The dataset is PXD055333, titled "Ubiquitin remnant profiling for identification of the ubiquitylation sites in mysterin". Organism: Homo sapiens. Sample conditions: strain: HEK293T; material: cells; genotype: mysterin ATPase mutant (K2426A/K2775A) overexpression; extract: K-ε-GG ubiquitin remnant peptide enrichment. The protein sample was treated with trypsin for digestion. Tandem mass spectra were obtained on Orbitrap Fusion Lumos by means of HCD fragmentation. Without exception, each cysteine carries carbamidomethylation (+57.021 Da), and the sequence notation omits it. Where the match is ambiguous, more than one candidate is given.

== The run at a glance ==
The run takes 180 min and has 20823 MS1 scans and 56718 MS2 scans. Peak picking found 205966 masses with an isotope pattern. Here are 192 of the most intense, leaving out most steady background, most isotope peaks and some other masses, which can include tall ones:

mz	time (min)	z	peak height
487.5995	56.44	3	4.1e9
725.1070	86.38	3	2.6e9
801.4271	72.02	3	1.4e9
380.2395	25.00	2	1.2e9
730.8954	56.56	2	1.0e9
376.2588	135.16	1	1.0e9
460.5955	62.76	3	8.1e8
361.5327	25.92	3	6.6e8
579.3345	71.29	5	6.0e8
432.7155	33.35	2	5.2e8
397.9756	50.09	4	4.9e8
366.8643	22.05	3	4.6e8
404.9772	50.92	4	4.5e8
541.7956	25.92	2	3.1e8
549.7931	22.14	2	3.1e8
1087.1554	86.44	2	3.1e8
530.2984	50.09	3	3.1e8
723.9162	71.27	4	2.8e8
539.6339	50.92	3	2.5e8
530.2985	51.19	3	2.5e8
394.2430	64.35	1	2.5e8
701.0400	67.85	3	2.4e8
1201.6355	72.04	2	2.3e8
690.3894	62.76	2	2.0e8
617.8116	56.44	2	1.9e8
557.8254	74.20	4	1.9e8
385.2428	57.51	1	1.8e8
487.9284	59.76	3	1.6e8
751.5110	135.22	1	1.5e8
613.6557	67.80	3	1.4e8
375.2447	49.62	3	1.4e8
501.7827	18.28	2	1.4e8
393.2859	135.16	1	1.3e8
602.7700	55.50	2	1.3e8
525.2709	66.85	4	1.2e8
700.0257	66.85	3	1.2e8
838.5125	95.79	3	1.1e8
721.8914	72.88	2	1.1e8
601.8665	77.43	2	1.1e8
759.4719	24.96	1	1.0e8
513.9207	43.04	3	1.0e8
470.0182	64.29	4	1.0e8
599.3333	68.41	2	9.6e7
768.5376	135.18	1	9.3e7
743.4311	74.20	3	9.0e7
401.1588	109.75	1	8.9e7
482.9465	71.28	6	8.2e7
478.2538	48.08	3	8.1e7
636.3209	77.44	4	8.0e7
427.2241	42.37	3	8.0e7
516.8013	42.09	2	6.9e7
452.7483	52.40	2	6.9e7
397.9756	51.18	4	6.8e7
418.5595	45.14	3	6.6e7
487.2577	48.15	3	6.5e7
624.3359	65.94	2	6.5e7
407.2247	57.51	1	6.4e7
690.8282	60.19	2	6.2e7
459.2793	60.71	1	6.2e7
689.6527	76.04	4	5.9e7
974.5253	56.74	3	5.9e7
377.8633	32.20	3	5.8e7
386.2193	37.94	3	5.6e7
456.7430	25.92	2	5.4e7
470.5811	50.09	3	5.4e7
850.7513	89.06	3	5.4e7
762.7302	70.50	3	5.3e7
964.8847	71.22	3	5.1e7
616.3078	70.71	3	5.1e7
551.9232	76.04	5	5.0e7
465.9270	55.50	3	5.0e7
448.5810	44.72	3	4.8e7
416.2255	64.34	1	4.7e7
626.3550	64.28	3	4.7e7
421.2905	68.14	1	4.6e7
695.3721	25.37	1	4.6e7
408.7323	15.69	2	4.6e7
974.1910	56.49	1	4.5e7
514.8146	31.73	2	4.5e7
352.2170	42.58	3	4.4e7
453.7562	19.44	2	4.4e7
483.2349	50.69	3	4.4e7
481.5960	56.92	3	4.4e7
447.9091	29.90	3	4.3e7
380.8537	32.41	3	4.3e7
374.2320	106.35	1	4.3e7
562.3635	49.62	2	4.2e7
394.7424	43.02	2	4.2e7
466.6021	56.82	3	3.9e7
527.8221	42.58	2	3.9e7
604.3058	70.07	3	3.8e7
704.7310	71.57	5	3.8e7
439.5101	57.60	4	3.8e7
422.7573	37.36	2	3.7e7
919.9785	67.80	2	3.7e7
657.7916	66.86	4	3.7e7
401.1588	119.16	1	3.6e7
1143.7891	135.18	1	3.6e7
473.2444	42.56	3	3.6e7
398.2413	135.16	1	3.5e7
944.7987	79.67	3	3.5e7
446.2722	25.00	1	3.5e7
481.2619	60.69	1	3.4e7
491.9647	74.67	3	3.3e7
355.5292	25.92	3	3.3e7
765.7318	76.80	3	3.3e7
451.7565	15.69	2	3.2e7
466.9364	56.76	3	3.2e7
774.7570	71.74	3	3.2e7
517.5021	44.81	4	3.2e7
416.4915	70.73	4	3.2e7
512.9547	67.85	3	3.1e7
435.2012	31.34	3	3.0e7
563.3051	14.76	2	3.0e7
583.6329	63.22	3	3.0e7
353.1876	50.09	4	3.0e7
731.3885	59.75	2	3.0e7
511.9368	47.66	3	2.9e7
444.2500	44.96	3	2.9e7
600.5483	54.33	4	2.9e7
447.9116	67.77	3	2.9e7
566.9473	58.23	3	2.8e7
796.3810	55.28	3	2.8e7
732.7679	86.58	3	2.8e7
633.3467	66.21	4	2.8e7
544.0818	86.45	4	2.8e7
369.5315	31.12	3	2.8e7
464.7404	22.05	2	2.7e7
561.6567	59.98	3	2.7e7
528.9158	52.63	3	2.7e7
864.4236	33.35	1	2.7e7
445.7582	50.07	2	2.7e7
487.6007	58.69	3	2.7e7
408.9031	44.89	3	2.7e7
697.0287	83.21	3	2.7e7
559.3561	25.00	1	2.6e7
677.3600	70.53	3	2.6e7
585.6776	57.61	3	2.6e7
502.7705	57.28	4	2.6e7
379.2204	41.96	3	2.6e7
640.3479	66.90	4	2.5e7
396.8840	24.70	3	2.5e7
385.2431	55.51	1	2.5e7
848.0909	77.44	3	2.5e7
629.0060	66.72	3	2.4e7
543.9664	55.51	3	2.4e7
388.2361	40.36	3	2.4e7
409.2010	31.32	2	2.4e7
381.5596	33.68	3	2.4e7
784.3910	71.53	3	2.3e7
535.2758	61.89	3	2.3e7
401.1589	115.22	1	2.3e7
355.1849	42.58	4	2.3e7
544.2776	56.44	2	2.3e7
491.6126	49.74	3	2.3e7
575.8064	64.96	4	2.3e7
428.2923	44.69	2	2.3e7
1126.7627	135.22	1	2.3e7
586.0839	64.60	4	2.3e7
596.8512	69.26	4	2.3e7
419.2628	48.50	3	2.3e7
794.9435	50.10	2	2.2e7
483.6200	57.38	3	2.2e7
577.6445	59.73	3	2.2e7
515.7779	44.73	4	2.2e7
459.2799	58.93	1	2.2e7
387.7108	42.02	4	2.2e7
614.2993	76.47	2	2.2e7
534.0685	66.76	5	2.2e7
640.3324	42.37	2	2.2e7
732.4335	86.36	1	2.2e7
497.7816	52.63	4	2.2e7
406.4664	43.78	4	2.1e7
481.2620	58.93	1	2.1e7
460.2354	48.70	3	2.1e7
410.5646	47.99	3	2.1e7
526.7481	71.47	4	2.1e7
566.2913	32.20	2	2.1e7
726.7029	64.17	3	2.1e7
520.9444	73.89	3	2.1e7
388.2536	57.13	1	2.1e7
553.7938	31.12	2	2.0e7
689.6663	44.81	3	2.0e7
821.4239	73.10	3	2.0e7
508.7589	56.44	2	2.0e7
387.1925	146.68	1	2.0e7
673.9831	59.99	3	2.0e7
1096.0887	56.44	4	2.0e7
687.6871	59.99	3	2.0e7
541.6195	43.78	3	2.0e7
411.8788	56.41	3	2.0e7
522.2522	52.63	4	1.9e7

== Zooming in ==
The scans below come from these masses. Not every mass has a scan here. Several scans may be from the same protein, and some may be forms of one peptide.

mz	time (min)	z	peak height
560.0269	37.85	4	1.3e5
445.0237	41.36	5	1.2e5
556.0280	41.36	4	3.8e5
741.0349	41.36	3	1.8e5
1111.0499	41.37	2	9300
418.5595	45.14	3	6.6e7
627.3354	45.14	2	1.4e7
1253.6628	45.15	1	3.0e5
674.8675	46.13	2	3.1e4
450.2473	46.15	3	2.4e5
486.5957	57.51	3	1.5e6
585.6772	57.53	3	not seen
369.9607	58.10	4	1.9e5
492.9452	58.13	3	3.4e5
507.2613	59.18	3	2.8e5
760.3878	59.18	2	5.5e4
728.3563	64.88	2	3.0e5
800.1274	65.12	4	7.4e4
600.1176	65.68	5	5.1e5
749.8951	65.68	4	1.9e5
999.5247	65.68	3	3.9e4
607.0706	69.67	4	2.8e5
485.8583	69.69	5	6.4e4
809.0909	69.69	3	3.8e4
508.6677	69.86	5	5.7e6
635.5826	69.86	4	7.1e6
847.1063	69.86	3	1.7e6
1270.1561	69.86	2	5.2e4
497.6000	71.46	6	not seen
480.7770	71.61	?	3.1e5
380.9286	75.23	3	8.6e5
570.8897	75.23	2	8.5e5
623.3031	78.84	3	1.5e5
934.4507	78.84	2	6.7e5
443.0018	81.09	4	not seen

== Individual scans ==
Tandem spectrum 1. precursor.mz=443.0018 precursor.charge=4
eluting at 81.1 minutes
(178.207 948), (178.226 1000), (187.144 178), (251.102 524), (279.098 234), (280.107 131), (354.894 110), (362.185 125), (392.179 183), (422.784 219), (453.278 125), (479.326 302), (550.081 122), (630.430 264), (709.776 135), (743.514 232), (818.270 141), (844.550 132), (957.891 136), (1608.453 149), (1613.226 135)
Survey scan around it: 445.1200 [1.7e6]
Match: DYIQEYLTLLKK(gg)K (50%) or DYIQEYLTLLK(gg)KK (45%)
Protein: E3 ubiquitin-protein ligase RNF213 (RNF213, Q63HN8)
Assigned peaks, assuming the first: 251.10 [a2], 279.10 [b2], 392.18 [b3], 422.78 [y6++], 479.33 [y7++], 630.43 [y4], 743.51 [y5]

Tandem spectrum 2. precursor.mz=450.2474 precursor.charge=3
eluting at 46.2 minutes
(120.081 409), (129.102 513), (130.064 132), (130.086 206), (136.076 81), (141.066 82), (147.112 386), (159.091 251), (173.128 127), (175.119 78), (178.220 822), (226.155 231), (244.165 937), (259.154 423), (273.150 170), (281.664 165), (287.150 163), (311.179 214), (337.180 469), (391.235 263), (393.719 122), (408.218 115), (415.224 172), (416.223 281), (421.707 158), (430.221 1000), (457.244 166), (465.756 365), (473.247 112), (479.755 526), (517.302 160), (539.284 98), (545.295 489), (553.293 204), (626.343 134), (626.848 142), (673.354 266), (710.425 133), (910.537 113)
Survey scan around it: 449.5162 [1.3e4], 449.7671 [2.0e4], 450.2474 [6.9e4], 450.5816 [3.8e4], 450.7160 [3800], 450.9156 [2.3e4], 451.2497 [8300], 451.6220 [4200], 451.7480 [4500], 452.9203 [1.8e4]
Match: PGRPHQWVFPK (99%)
Protein: E3 ubiquitin-protein ligase RNF213 (RNF213, Q63HN8)
Assigned peaks: 120.08 [immonium F], 129.10 [y1-H2O], 130.09 [y1-NH3], 147.11 [y1], 159.09 [immonium W], 226.16 [y2-H2O], 244.17 [y2], 273.15 [b5++], 311.18 [b3], 337.18 [b6++], 391.24 [y3], 421.71 [b7-NH3++], 430.22 [b7++], 479.76 [b8++], 517.30 [a5], 545.30 [b5], 553.29 [b9++], 626.34 [y10++], 626.85 [y10++ isotope], 673.35 [b6]

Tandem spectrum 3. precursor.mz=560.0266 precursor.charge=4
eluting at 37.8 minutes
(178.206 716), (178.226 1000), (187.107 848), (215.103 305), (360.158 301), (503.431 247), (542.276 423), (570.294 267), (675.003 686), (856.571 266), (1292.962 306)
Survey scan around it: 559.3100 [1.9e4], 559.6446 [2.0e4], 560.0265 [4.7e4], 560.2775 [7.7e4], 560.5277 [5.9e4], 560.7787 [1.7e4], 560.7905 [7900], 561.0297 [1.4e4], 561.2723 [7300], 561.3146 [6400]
Match: DVVK(gg)QQGLRQDHPGQM(ox)DR (60%) or another sequence or form (40%)
Protein: E3 ubiquitin-protein ligase RNF213 (RNF213, Q63HN8), if the peptide is right
Assigned peaks: 187.11 [a2], 215.10 [b2], 360.16 [y6++], 675.00 [y16+++]

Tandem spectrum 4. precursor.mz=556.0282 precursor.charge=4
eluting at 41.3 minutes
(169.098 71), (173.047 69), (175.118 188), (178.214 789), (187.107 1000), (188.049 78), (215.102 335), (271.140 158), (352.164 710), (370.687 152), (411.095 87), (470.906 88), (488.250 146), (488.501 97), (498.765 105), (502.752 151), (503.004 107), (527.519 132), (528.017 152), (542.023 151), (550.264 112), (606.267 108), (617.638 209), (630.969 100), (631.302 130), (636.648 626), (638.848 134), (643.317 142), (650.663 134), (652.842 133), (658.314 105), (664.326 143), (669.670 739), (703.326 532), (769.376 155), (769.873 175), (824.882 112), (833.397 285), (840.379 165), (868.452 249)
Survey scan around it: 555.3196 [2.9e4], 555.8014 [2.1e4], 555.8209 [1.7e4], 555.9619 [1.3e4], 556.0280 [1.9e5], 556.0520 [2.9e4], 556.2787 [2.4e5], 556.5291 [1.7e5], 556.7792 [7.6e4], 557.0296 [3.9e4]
Match: DVVK(gg)QQGLRQDHPGQMDR (90%)
Protein: E3 ubiquitin-protein ligase RNF213 (RNF213, Q63HN8)
Assigned peaks: 175.12 [y1], 187.11 [a2], 215.10 [b2], 352.16 [y6++], 606.27 [y5], 636.65 [y15+++], 669.67 [y16+++], 703.33 [y6], 769.38 [y13++], 769.87 [y13++ isotope], 824.88 [y14-NH3++], 833.40 [y14++], 840.38 [y7]

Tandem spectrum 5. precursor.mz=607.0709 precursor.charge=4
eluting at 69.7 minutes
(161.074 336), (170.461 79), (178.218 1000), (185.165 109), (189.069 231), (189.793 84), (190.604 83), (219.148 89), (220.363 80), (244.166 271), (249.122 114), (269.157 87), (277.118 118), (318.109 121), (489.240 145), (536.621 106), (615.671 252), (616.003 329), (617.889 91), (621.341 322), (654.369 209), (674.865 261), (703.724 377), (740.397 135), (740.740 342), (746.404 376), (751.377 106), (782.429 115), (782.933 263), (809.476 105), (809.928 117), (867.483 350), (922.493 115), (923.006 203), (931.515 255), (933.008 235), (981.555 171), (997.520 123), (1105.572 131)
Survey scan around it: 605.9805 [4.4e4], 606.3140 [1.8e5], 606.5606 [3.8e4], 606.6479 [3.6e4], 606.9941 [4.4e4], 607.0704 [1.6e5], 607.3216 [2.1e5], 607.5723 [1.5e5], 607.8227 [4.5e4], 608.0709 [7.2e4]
Match: GMEFVQGLSKPGRPHQWVFPK (90%)
Protein: E3 ubiquitin-protein ligase RNF213 (RNF213, Q63HN8)
Assigned peaks: 161.07 [a2], 189.07 [b2], 244.17 [y2], 318.11 [b3], 621.34 [y16+++], 654.37 [y17+++], 674.87 [y11++], 746.40 [y19+++], 782.43 [y13++], 867.48 [y15++], 923.01 [y16-NH3++], 931.52 [y16++]

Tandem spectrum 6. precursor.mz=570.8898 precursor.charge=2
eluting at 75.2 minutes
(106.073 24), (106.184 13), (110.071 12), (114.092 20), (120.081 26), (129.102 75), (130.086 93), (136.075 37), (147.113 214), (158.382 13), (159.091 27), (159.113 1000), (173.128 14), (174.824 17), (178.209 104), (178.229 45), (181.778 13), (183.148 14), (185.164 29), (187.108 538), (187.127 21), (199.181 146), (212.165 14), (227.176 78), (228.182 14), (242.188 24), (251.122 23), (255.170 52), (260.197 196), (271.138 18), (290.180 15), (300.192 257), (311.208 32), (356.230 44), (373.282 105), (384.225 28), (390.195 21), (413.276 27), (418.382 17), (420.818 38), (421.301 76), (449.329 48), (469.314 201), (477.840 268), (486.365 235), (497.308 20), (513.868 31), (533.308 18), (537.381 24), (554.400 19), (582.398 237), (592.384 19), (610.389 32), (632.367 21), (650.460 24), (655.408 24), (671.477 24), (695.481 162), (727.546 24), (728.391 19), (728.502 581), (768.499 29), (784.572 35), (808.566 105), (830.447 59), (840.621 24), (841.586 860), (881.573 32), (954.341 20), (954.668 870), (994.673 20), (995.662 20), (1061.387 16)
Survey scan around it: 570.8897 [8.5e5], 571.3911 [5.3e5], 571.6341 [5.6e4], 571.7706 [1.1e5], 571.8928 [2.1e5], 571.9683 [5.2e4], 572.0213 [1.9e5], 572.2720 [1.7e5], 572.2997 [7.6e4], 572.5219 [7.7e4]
Match: SVILK(gg)LLLK (99%)
Protein: E3 ubiquitin-protein ligase RNF213 (RNF213, Q63HN8)
Assigned peaks: 129.10 [y1-H2O], 130.09 [y1-NH3], 147.11 [y1], 159.11 [a2], 187.11 [b2], 199.18 [int IL-CO], 227.18 [int IL], 242.19 [y2-H2O], 260.20 [y2], 300.19 [b3], 356.23 [int LK(gg)], 373.28 [y3], 413.28 [b4], 421.30 [y6++], 469.31 [int ILK(gg)], 477.84 [y7++], 486.37 [y4], 582.40 [int ILK(gg)L], 655.41 [b5], 728.50 [y5], 768.50 [b6], 841.59 [y6], 954.67 [y7], 994.67 [b8]

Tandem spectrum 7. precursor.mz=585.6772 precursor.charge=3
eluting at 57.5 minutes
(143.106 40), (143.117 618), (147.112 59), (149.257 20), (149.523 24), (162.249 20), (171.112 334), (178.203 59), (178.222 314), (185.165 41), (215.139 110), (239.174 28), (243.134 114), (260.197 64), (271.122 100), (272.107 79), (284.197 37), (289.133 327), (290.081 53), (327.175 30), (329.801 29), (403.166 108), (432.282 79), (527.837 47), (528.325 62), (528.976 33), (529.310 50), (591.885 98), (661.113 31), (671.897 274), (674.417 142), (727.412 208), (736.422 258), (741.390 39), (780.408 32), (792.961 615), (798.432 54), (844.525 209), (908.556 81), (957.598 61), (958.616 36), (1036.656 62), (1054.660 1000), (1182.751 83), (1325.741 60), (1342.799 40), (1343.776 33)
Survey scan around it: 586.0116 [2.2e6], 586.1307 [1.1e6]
Match: AVLECKPLGIK(gg)TALK (99%)
Protein: E3 ubiquitin-protein ligase RNF213 (RNF213, Q63HN8)
Assigned peaks: 143.12 [a2], 147.11 [y1], 171.11 [b2], 215.14 [int LE-CO], 243.13 [int LE], 260.20 [y2], 284.20 [b3], 289.13 [int CK], 290.08 [int EC], 403.17 [int LEC], 432.28 [y4], 527.84 [y9++], 528.98 [y13+++], 529.31 [y13+++ isotope], 591.89 [y10++], 671.90 [y11++], 674.42 [y5], 727.41 [y12-H2O++], 736.42 [y12++], 780.41 [b7-H2O], 792.96 [y13++], 798.43 [b7], 844.53 [y7], 957.60 [y8], 1036.66 [y9-H2O], 1054.66 [y9], 1182.75 [y10], 1325.74 [y11-NH3], 1342.80 [y11]

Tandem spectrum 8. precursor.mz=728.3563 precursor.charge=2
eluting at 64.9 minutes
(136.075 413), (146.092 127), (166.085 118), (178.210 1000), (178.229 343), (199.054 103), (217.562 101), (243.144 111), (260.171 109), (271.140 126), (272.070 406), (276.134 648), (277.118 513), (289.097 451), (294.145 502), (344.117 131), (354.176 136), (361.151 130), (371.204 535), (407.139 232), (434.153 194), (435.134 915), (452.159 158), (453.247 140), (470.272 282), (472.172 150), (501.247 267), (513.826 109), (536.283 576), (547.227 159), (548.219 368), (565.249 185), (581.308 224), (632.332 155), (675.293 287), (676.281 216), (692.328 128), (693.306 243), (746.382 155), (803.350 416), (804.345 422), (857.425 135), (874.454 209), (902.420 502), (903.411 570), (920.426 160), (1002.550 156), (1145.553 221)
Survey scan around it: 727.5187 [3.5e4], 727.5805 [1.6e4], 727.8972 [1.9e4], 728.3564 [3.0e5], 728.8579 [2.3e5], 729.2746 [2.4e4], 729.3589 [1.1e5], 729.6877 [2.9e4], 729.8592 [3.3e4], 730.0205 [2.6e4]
Match: QCYLQQVK(gg)QF (99%)
Protein: E3 ubiquitin-protein ligase RNF213 (RNF213, Q63HN8)
Assigned peaks: 136.08 [immonium Y], 166.09 [y1], 272.07 [b2-NH3], 276.13 [y2-H2O], 277.12 [y2-NH3], 289.10 [b2], 294.15 [y2], 371.20 [int K(gg)Q], 434.15 [b3-H2O], 435.13 [b3-NH3], 452.16 [b3], 470.27 [int QVK(gg)], 536.28 [y3], 547.23 [b4-H2O], 548.22 [b4-NH3], 565.25 [b4], 675.29 [b5-H2O], 676.28 [b5-NH3], 693.31 [b5], 746.38 [y5-NH3], 803.35 [b6-H2O], 804.35 [b6-NH3], 874.45 [y6-NH3], 902.42 [b7-H2O], 903.41 [b7-NH3], 920.43 [b7], 1145.55 [b8-NH3]

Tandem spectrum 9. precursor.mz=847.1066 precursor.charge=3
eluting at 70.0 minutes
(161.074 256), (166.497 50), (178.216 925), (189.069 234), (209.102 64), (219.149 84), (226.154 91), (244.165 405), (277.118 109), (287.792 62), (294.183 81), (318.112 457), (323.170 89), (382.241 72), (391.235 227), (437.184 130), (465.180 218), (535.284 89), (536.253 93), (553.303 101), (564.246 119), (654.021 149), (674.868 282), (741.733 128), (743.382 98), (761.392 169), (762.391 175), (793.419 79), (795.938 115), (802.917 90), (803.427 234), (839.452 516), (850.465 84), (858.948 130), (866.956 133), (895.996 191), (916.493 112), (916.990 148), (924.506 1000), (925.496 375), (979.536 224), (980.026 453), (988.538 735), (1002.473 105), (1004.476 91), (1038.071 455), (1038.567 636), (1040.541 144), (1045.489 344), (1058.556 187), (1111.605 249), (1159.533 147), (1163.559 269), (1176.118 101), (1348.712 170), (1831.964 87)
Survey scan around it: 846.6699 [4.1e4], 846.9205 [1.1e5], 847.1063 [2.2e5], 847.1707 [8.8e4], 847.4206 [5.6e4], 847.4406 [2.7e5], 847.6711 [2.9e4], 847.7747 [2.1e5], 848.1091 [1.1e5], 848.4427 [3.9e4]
Against scan 5, the neutral mass is about 114.04 Da heavier. The peaks in common include that scan's b2, b3, y2 and y11++. Moved by the same mass, divided by the ion's charge: scan 5's y13++ to 839.45, y15++ to 924.51, y16++ to 988.54.
Match: GMEFVQGLSK(gg)PGRPHQWVFPK (99%)
Protein: E3 ubiquitin-protein ligase RNF213 (RNF213, Q63HN8)
Assigned peaks: 161.07 [a2], 189.07 [b2], 226.15 [y2-H2O], 244.17 [y2], 277.12 [int EF], 318.11 [b3], 391.24 [y3], 437.18 [a4], 465.18 [b4], 536.25 [a5], 564.25 [b5], 674.87 [y11++], 795.94 [y12++], 839.45 [y13++], 896.00 [y14++], 924.51 [y15++], 979.54 [y16-H2O++], 980.03 [y16-NH3++], 988.54 [y16++], 1038.07 [y17++], 1038.57 [y17++ isotope], 1111.61 [y18++], 1176.12 [y19++], 1348.71 [y11]

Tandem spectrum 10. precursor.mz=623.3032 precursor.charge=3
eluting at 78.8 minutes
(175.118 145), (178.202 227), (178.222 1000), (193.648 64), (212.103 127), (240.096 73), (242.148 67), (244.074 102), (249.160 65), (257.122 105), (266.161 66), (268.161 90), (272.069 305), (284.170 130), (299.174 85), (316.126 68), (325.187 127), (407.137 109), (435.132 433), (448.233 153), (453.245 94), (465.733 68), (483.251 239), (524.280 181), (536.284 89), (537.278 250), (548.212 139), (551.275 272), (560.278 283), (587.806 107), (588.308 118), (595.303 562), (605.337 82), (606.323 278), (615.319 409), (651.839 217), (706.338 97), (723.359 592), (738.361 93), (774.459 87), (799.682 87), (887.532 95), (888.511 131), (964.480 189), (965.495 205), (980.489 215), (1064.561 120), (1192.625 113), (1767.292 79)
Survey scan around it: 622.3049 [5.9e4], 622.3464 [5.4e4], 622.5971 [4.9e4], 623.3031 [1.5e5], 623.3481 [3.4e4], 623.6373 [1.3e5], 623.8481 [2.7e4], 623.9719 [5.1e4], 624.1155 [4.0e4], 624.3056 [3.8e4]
Match: (pyro)-QCYLQQVK(gg)QFCIR (99%)
Protein: E3 ubiquitin-protein ligase RNF213 (RNF213, Q63HN8)
Assigned peaks: 175.12 [y1], 242.15 [int LQ], 244.07 [a2], 257.12 [int QQ], 272.07 [b2], 407.14 [a3], 435.13 [b3], 448.23 [y3], 483.25 [y6++], 548.21 [b4], 595.30 [y4], 706.34 [y5-NH3], 723.36 [y5], 965.50 [y6], 1064.56 [y7], 1192.63 [y8]

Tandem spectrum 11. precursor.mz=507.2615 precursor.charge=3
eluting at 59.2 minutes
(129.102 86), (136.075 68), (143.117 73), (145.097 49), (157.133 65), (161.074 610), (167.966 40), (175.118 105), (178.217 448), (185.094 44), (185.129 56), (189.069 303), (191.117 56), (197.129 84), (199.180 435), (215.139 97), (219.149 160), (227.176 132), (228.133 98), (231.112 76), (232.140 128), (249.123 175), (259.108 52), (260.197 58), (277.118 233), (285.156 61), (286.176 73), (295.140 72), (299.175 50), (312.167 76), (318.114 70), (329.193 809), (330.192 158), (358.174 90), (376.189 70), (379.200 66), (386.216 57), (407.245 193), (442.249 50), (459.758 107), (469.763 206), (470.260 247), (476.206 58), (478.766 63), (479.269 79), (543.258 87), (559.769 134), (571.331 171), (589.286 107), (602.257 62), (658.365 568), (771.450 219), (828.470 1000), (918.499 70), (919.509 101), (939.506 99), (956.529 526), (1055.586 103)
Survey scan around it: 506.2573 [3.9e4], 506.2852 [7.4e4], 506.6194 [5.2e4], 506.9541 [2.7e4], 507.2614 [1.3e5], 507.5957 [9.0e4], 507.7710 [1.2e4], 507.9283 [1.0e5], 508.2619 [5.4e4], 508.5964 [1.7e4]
Against scan 9, the neutral mass is about 1019.54 Da lighter. Recurring here: that scan's b2 and b3. Moved by the same mass, divided by the ion's charge: that scan's y16++ to 478.77 (y8++ here).
Match: GMEFVQGLSK(gg)PGR (99%)
Protein: E3 ubiquitin-protein ligase RNF213 (RNF213, Q63HN8)
Assigned peaks: 161.07 [a2], 175.12 [y1], 189.07 [b2], 228.13 [int VQ], 232.14 [y2], 249.12 [int EF-CO], 259.11 [int EF-H2O], 277.12 [int EF], 285.16 [int VQG], 312.17 [y3-NH3], 318.11 [b3], 329.19 [y3], 358.17 [int EFV-H2O], 376.19 [int EFV], 469.76 [y8-H2O++], 470.26 [y8-NH3++], 478.77 [y8++], 571.33 [y4], 658.37 [y5], 771.45 [y6], 828.47 [y7], 939.51 [y8-NH3], 956.53 [y8], 1055.59 [y9]

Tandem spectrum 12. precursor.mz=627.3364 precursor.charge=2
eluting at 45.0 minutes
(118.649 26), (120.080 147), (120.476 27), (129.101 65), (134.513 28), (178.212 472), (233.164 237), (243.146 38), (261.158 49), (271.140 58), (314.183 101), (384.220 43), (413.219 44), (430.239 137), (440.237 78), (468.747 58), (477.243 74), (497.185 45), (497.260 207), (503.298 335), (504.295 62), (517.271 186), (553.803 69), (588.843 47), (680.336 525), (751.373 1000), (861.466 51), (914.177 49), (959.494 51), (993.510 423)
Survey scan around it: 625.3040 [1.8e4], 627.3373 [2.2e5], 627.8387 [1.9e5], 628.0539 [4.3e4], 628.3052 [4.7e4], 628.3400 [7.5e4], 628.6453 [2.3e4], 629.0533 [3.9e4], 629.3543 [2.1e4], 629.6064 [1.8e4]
Match: FLK(gg)AYSPASR (99%)
Protein: E3 ubiquitin-protein ligase RNF213 (RNF213, Q63HN8)
Assigned peaks: 120.08 [immonium F], 233.16 [a2], 243.15 [b2-H2O], 261.16 [b2], 314.18 [int K(gg)A], 413.22 [y4-NH3], 430.24 [y4], 477.24 [int K(gg)AY], 497.26 [y8++], 503.30 [b3], 517.27 [y5], 553.80 [y9++], 680.34 [y6], 751.37 [y7], 993.51 [y8]

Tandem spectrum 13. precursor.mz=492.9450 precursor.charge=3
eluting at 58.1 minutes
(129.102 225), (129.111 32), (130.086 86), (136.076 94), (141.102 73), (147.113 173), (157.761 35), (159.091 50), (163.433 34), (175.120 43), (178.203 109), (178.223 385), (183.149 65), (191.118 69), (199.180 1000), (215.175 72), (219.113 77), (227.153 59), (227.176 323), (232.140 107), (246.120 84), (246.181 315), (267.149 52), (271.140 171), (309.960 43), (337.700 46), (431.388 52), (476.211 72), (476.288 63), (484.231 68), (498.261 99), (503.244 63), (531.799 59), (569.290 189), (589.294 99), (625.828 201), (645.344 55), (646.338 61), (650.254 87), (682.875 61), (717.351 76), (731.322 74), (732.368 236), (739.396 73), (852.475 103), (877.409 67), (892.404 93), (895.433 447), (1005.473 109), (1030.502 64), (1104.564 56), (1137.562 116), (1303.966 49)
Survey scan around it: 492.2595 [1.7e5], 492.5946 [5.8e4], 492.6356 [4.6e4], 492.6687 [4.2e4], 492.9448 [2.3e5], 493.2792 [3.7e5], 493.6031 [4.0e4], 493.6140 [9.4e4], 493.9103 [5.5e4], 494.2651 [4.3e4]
Match: LLLK(gg)YSFHDVK (99%)
Protein: E3 ubiquitin-protein ligase RNF213 (RNF213, Q63HN8)
Assigned peaks: 129.10 [y1-H2O], 130.09 [y1-NH3], 136.08 [immonium Y], 147.11 [y1], 199.18 [a2], 227.18 [b2], 246.18 [y2], 498.26 [y4], 569.29 [y8++], 625.83 [y9++], 645.34 [y5], 732.37 [y6], 877.41 [y7-H2O], 895.43 [y7], 1137.56 [y8]

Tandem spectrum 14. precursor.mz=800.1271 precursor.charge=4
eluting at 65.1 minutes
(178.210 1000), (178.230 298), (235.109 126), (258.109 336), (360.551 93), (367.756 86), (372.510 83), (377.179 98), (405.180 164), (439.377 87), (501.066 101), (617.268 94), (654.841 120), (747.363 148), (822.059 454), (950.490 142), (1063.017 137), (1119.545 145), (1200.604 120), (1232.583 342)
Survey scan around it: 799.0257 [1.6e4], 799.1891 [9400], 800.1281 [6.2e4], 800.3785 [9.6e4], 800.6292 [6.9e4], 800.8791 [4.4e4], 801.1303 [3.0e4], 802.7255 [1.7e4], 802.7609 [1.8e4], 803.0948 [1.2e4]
Match: none found

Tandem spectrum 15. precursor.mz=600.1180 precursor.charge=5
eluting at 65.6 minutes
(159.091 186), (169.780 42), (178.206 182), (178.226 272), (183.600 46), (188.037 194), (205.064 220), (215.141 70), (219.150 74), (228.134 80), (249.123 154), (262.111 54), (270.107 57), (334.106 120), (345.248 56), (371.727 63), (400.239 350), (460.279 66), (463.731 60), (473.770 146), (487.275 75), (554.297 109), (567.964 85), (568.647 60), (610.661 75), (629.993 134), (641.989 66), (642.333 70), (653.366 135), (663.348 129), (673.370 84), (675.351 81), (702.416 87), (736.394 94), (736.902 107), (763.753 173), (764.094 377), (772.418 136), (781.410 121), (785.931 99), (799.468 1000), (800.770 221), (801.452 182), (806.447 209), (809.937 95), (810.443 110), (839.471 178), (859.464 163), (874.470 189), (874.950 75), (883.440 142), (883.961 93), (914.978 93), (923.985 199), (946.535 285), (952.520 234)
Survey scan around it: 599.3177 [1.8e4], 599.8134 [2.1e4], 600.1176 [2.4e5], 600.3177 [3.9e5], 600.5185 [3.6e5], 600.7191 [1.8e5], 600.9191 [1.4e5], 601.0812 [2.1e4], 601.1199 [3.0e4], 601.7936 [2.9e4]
Match: GM(ox)EFVQGLSKPGRPHQWVFPK(gg)DVVK (95%)
Protein: E3 ubiquitin-protein ligase RNF213 (RNF213, Q63HN8)
Assigned peaks: 159.09 [immonium W], 205.06 [b2], 228.13 [int VQ], 270.11 [b3-CH4SO], 334.11 [b3], 345.25 [y3], 400.24 [y6++], 460.28 [y4], 473.77 [y7++], 554.30 [int PK(gg)DV], 653.37 [int PK(gg)DVV], 702.42 [y5], 763.75 [y19+++], 764.09 [y19+++ isotope], 799.47 [y6], 806.45 [y20+++], 839.47 [y21+++], 883.44 [b16++], 946.54 [y7], 952.52 [y15++]

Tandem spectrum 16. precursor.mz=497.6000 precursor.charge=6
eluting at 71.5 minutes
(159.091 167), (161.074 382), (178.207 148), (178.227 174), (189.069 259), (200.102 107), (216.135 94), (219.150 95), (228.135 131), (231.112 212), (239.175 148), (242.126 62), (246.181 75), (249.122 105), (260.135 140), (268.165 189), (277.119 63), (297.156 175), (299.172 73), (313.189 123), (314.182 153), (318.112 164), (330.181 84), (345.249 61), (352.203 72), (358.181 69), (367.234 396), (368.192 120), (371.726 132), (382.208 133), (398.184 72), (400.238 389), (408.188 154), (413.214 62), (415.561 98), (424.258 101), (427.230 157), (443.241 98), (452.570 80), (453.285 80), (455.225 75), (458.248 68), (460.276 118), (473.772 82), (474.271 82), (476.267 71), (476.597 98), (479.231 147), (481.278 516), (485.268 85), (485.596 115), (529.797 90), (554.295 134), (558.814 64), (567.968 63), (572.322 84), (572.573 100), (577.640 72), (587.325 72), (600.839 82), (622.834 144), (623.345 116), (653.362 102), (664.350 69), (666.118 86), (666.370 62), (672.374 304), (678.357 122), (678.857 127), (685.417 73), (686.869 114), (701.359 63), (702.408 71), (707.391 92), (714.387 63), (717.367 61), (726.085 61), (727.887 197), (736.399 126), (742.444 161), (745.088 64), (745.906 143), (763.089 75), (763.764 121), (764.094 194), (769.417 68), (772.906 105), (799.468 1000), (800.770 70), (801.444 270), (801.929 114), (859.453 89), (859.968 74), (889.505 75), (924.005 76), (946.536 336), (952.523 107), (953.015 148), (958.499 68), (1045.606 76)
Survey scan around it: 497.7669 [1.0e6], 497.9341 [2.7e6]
Relative to scan 15, the neutral mass is about 16.00 Da lighter. Shared peaks include scan 15's y4, y5, y6, y6++, y7, y7++, y15++ and y19+++. Moved by the same mass: scan 15's b2 to 189.07, b3 to 318.11.
Match: GMEFVQGLSKPGRPHQWVFPK(gg)DVVK (90%)
Protein: E3 ubiquitin-protein ligase RNF213 (RNF213, Q63HN8)
Assigned peaks: 159.09 [immonium W], 161.07 [a2], 189.07 [b2], 246.18 [y2], 299.17 [int QGL], 313.19 [int SKP], 318.11 [b3], 345.25 [y3], 400.24 [y6++], 455.23 [int PK(gg)D], 460.28 [y4], 473.77 [y7++], 474.27 [y7++ isotope], 554.30 [int PK(gg)DV], 653.36 [int PK(gg)DVV], 702.41 [y5], 763.76 [y19+++], 764.09 [y19+++ isotope], 799.47 [y6], 946.54 [y7], 952.52 [y15++], 1045.61 [y8]

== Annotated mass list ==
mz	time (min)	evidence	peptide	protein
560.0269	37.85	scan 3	DVVK(gg)QQGLRQDHPGQM(ox)DR (uncertain)	RNF213, if the peptide is right
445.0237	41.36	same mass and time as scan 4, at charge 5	DVVK(gg)QQGLRQDHPGQMDR	RNF213
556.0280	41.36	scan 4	DVVK(gg)QQGLRQDHPGQMDR	RNF213
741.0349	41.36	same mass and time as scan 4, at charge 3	DVVK(gg)QQGLRQDHPGQMDR	RNF213
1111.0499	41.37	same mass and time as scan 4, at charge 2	DVVK(gg)QQGLRQDHPGQMDR	RNF213
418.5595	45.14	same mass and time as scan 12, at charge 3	FLK(gg)AYSPASR	RNF213
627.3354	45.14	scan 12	FLK(gg)AYSPASR	RNF213
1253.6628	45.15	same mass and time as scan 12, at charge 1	FLK(gg)AYSPASR	RNF213
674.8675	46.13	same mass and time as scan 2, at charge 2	PGRPHQWVFPK	RNF213
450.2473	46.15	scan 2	PGRPHQWVFPK	RNF213
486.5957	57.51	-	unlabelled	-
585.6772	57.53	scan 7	AVLECKPLGIK(gg)TALK	RNF213
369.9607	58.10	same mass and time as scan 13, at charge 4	LLLK(gg)YSFHDVK	RNF213
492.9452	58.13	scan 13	LLLK(gg)YSFHDVK	RNF213
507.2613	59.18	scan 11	GMEFVQGLSK(gg)PGR	RNF213
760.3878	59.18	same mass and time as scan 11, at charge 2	GMEFVQGLSK(gg)PGR	RNF213
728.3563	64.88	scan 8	QCYLQQVK(gg)QF	RNF213
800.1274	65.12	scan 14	unlabelled	-
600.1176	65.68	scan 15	GM(ox)EFVQGLSKPGRPHQWVFPK(gg)DVVK	RNF213
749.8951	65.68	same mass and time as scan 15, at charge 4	GM(ox)EFVQGLSKPGRPHQWVFPK(gg)DVVK	RNF213
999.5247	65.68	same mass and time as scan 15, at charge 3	GM(ox)EFVQGLSKPGRPHQWVFPK(gg)DVVK	RNF213
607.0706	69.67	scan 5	GMEFVQGLSKPGRPHQWVFPK	RNF213
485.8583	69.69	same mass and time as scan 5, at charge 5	GMEFVQGLSKPGRPHQWVFPK	RNF213
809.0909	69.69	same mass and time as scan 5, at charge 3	GMEFVQGLSKPGRPHQWVFPK	RNF213
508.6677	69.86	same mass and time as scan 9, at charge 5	GMEFVQGLSK(gg)PGRPHQWVFPK	RNF213
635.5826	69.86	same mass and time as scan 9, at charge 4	GMEFVQGLSK(gg)PGRPHQWVFPK	RNF213
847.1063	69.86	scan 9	GMEFVQGLSK(gg)PGRPHQWVFPK	RNF213
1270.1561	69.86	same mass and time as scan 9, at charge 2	GMEFVQGLSK(gg)PGRPHQWVFPK	RNF213
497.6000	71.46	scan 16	GMEFVQGLSKPGRPHQWVFPK(gg)DVVK	RNF213
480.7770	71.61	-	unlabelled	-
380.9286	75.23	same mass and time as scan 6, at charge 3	SVILK(gg)LLLK	RNF213
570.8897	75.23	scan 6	SVILK(gg)LLLK	RNF213
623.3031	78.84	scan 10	(pyro)-QCYLQQVK(gg)QFCIR	RNF213
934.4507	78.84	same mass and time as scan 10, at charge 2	(pyro)-QCYLQQVK(gg)QFCIR	RNF213
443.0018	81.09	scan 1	DYIQEYLTLLKK(gg)K (site uncertain)	RNF213

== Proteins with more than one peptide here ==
- Scans 1, 2, 4, 5, 6, 7, 8, 9, 10, 11, 12, 13, 15 and 16: 12 peptides of E3 ubiquitin-protein ligase RNF213 (RNF213, Q63HN8). These scans cover residues 4132-4160, 4204-4213, 4257-4269, 4288-4326 and 4344-4358 of its 5207 residues. Scan 3 may belong here too.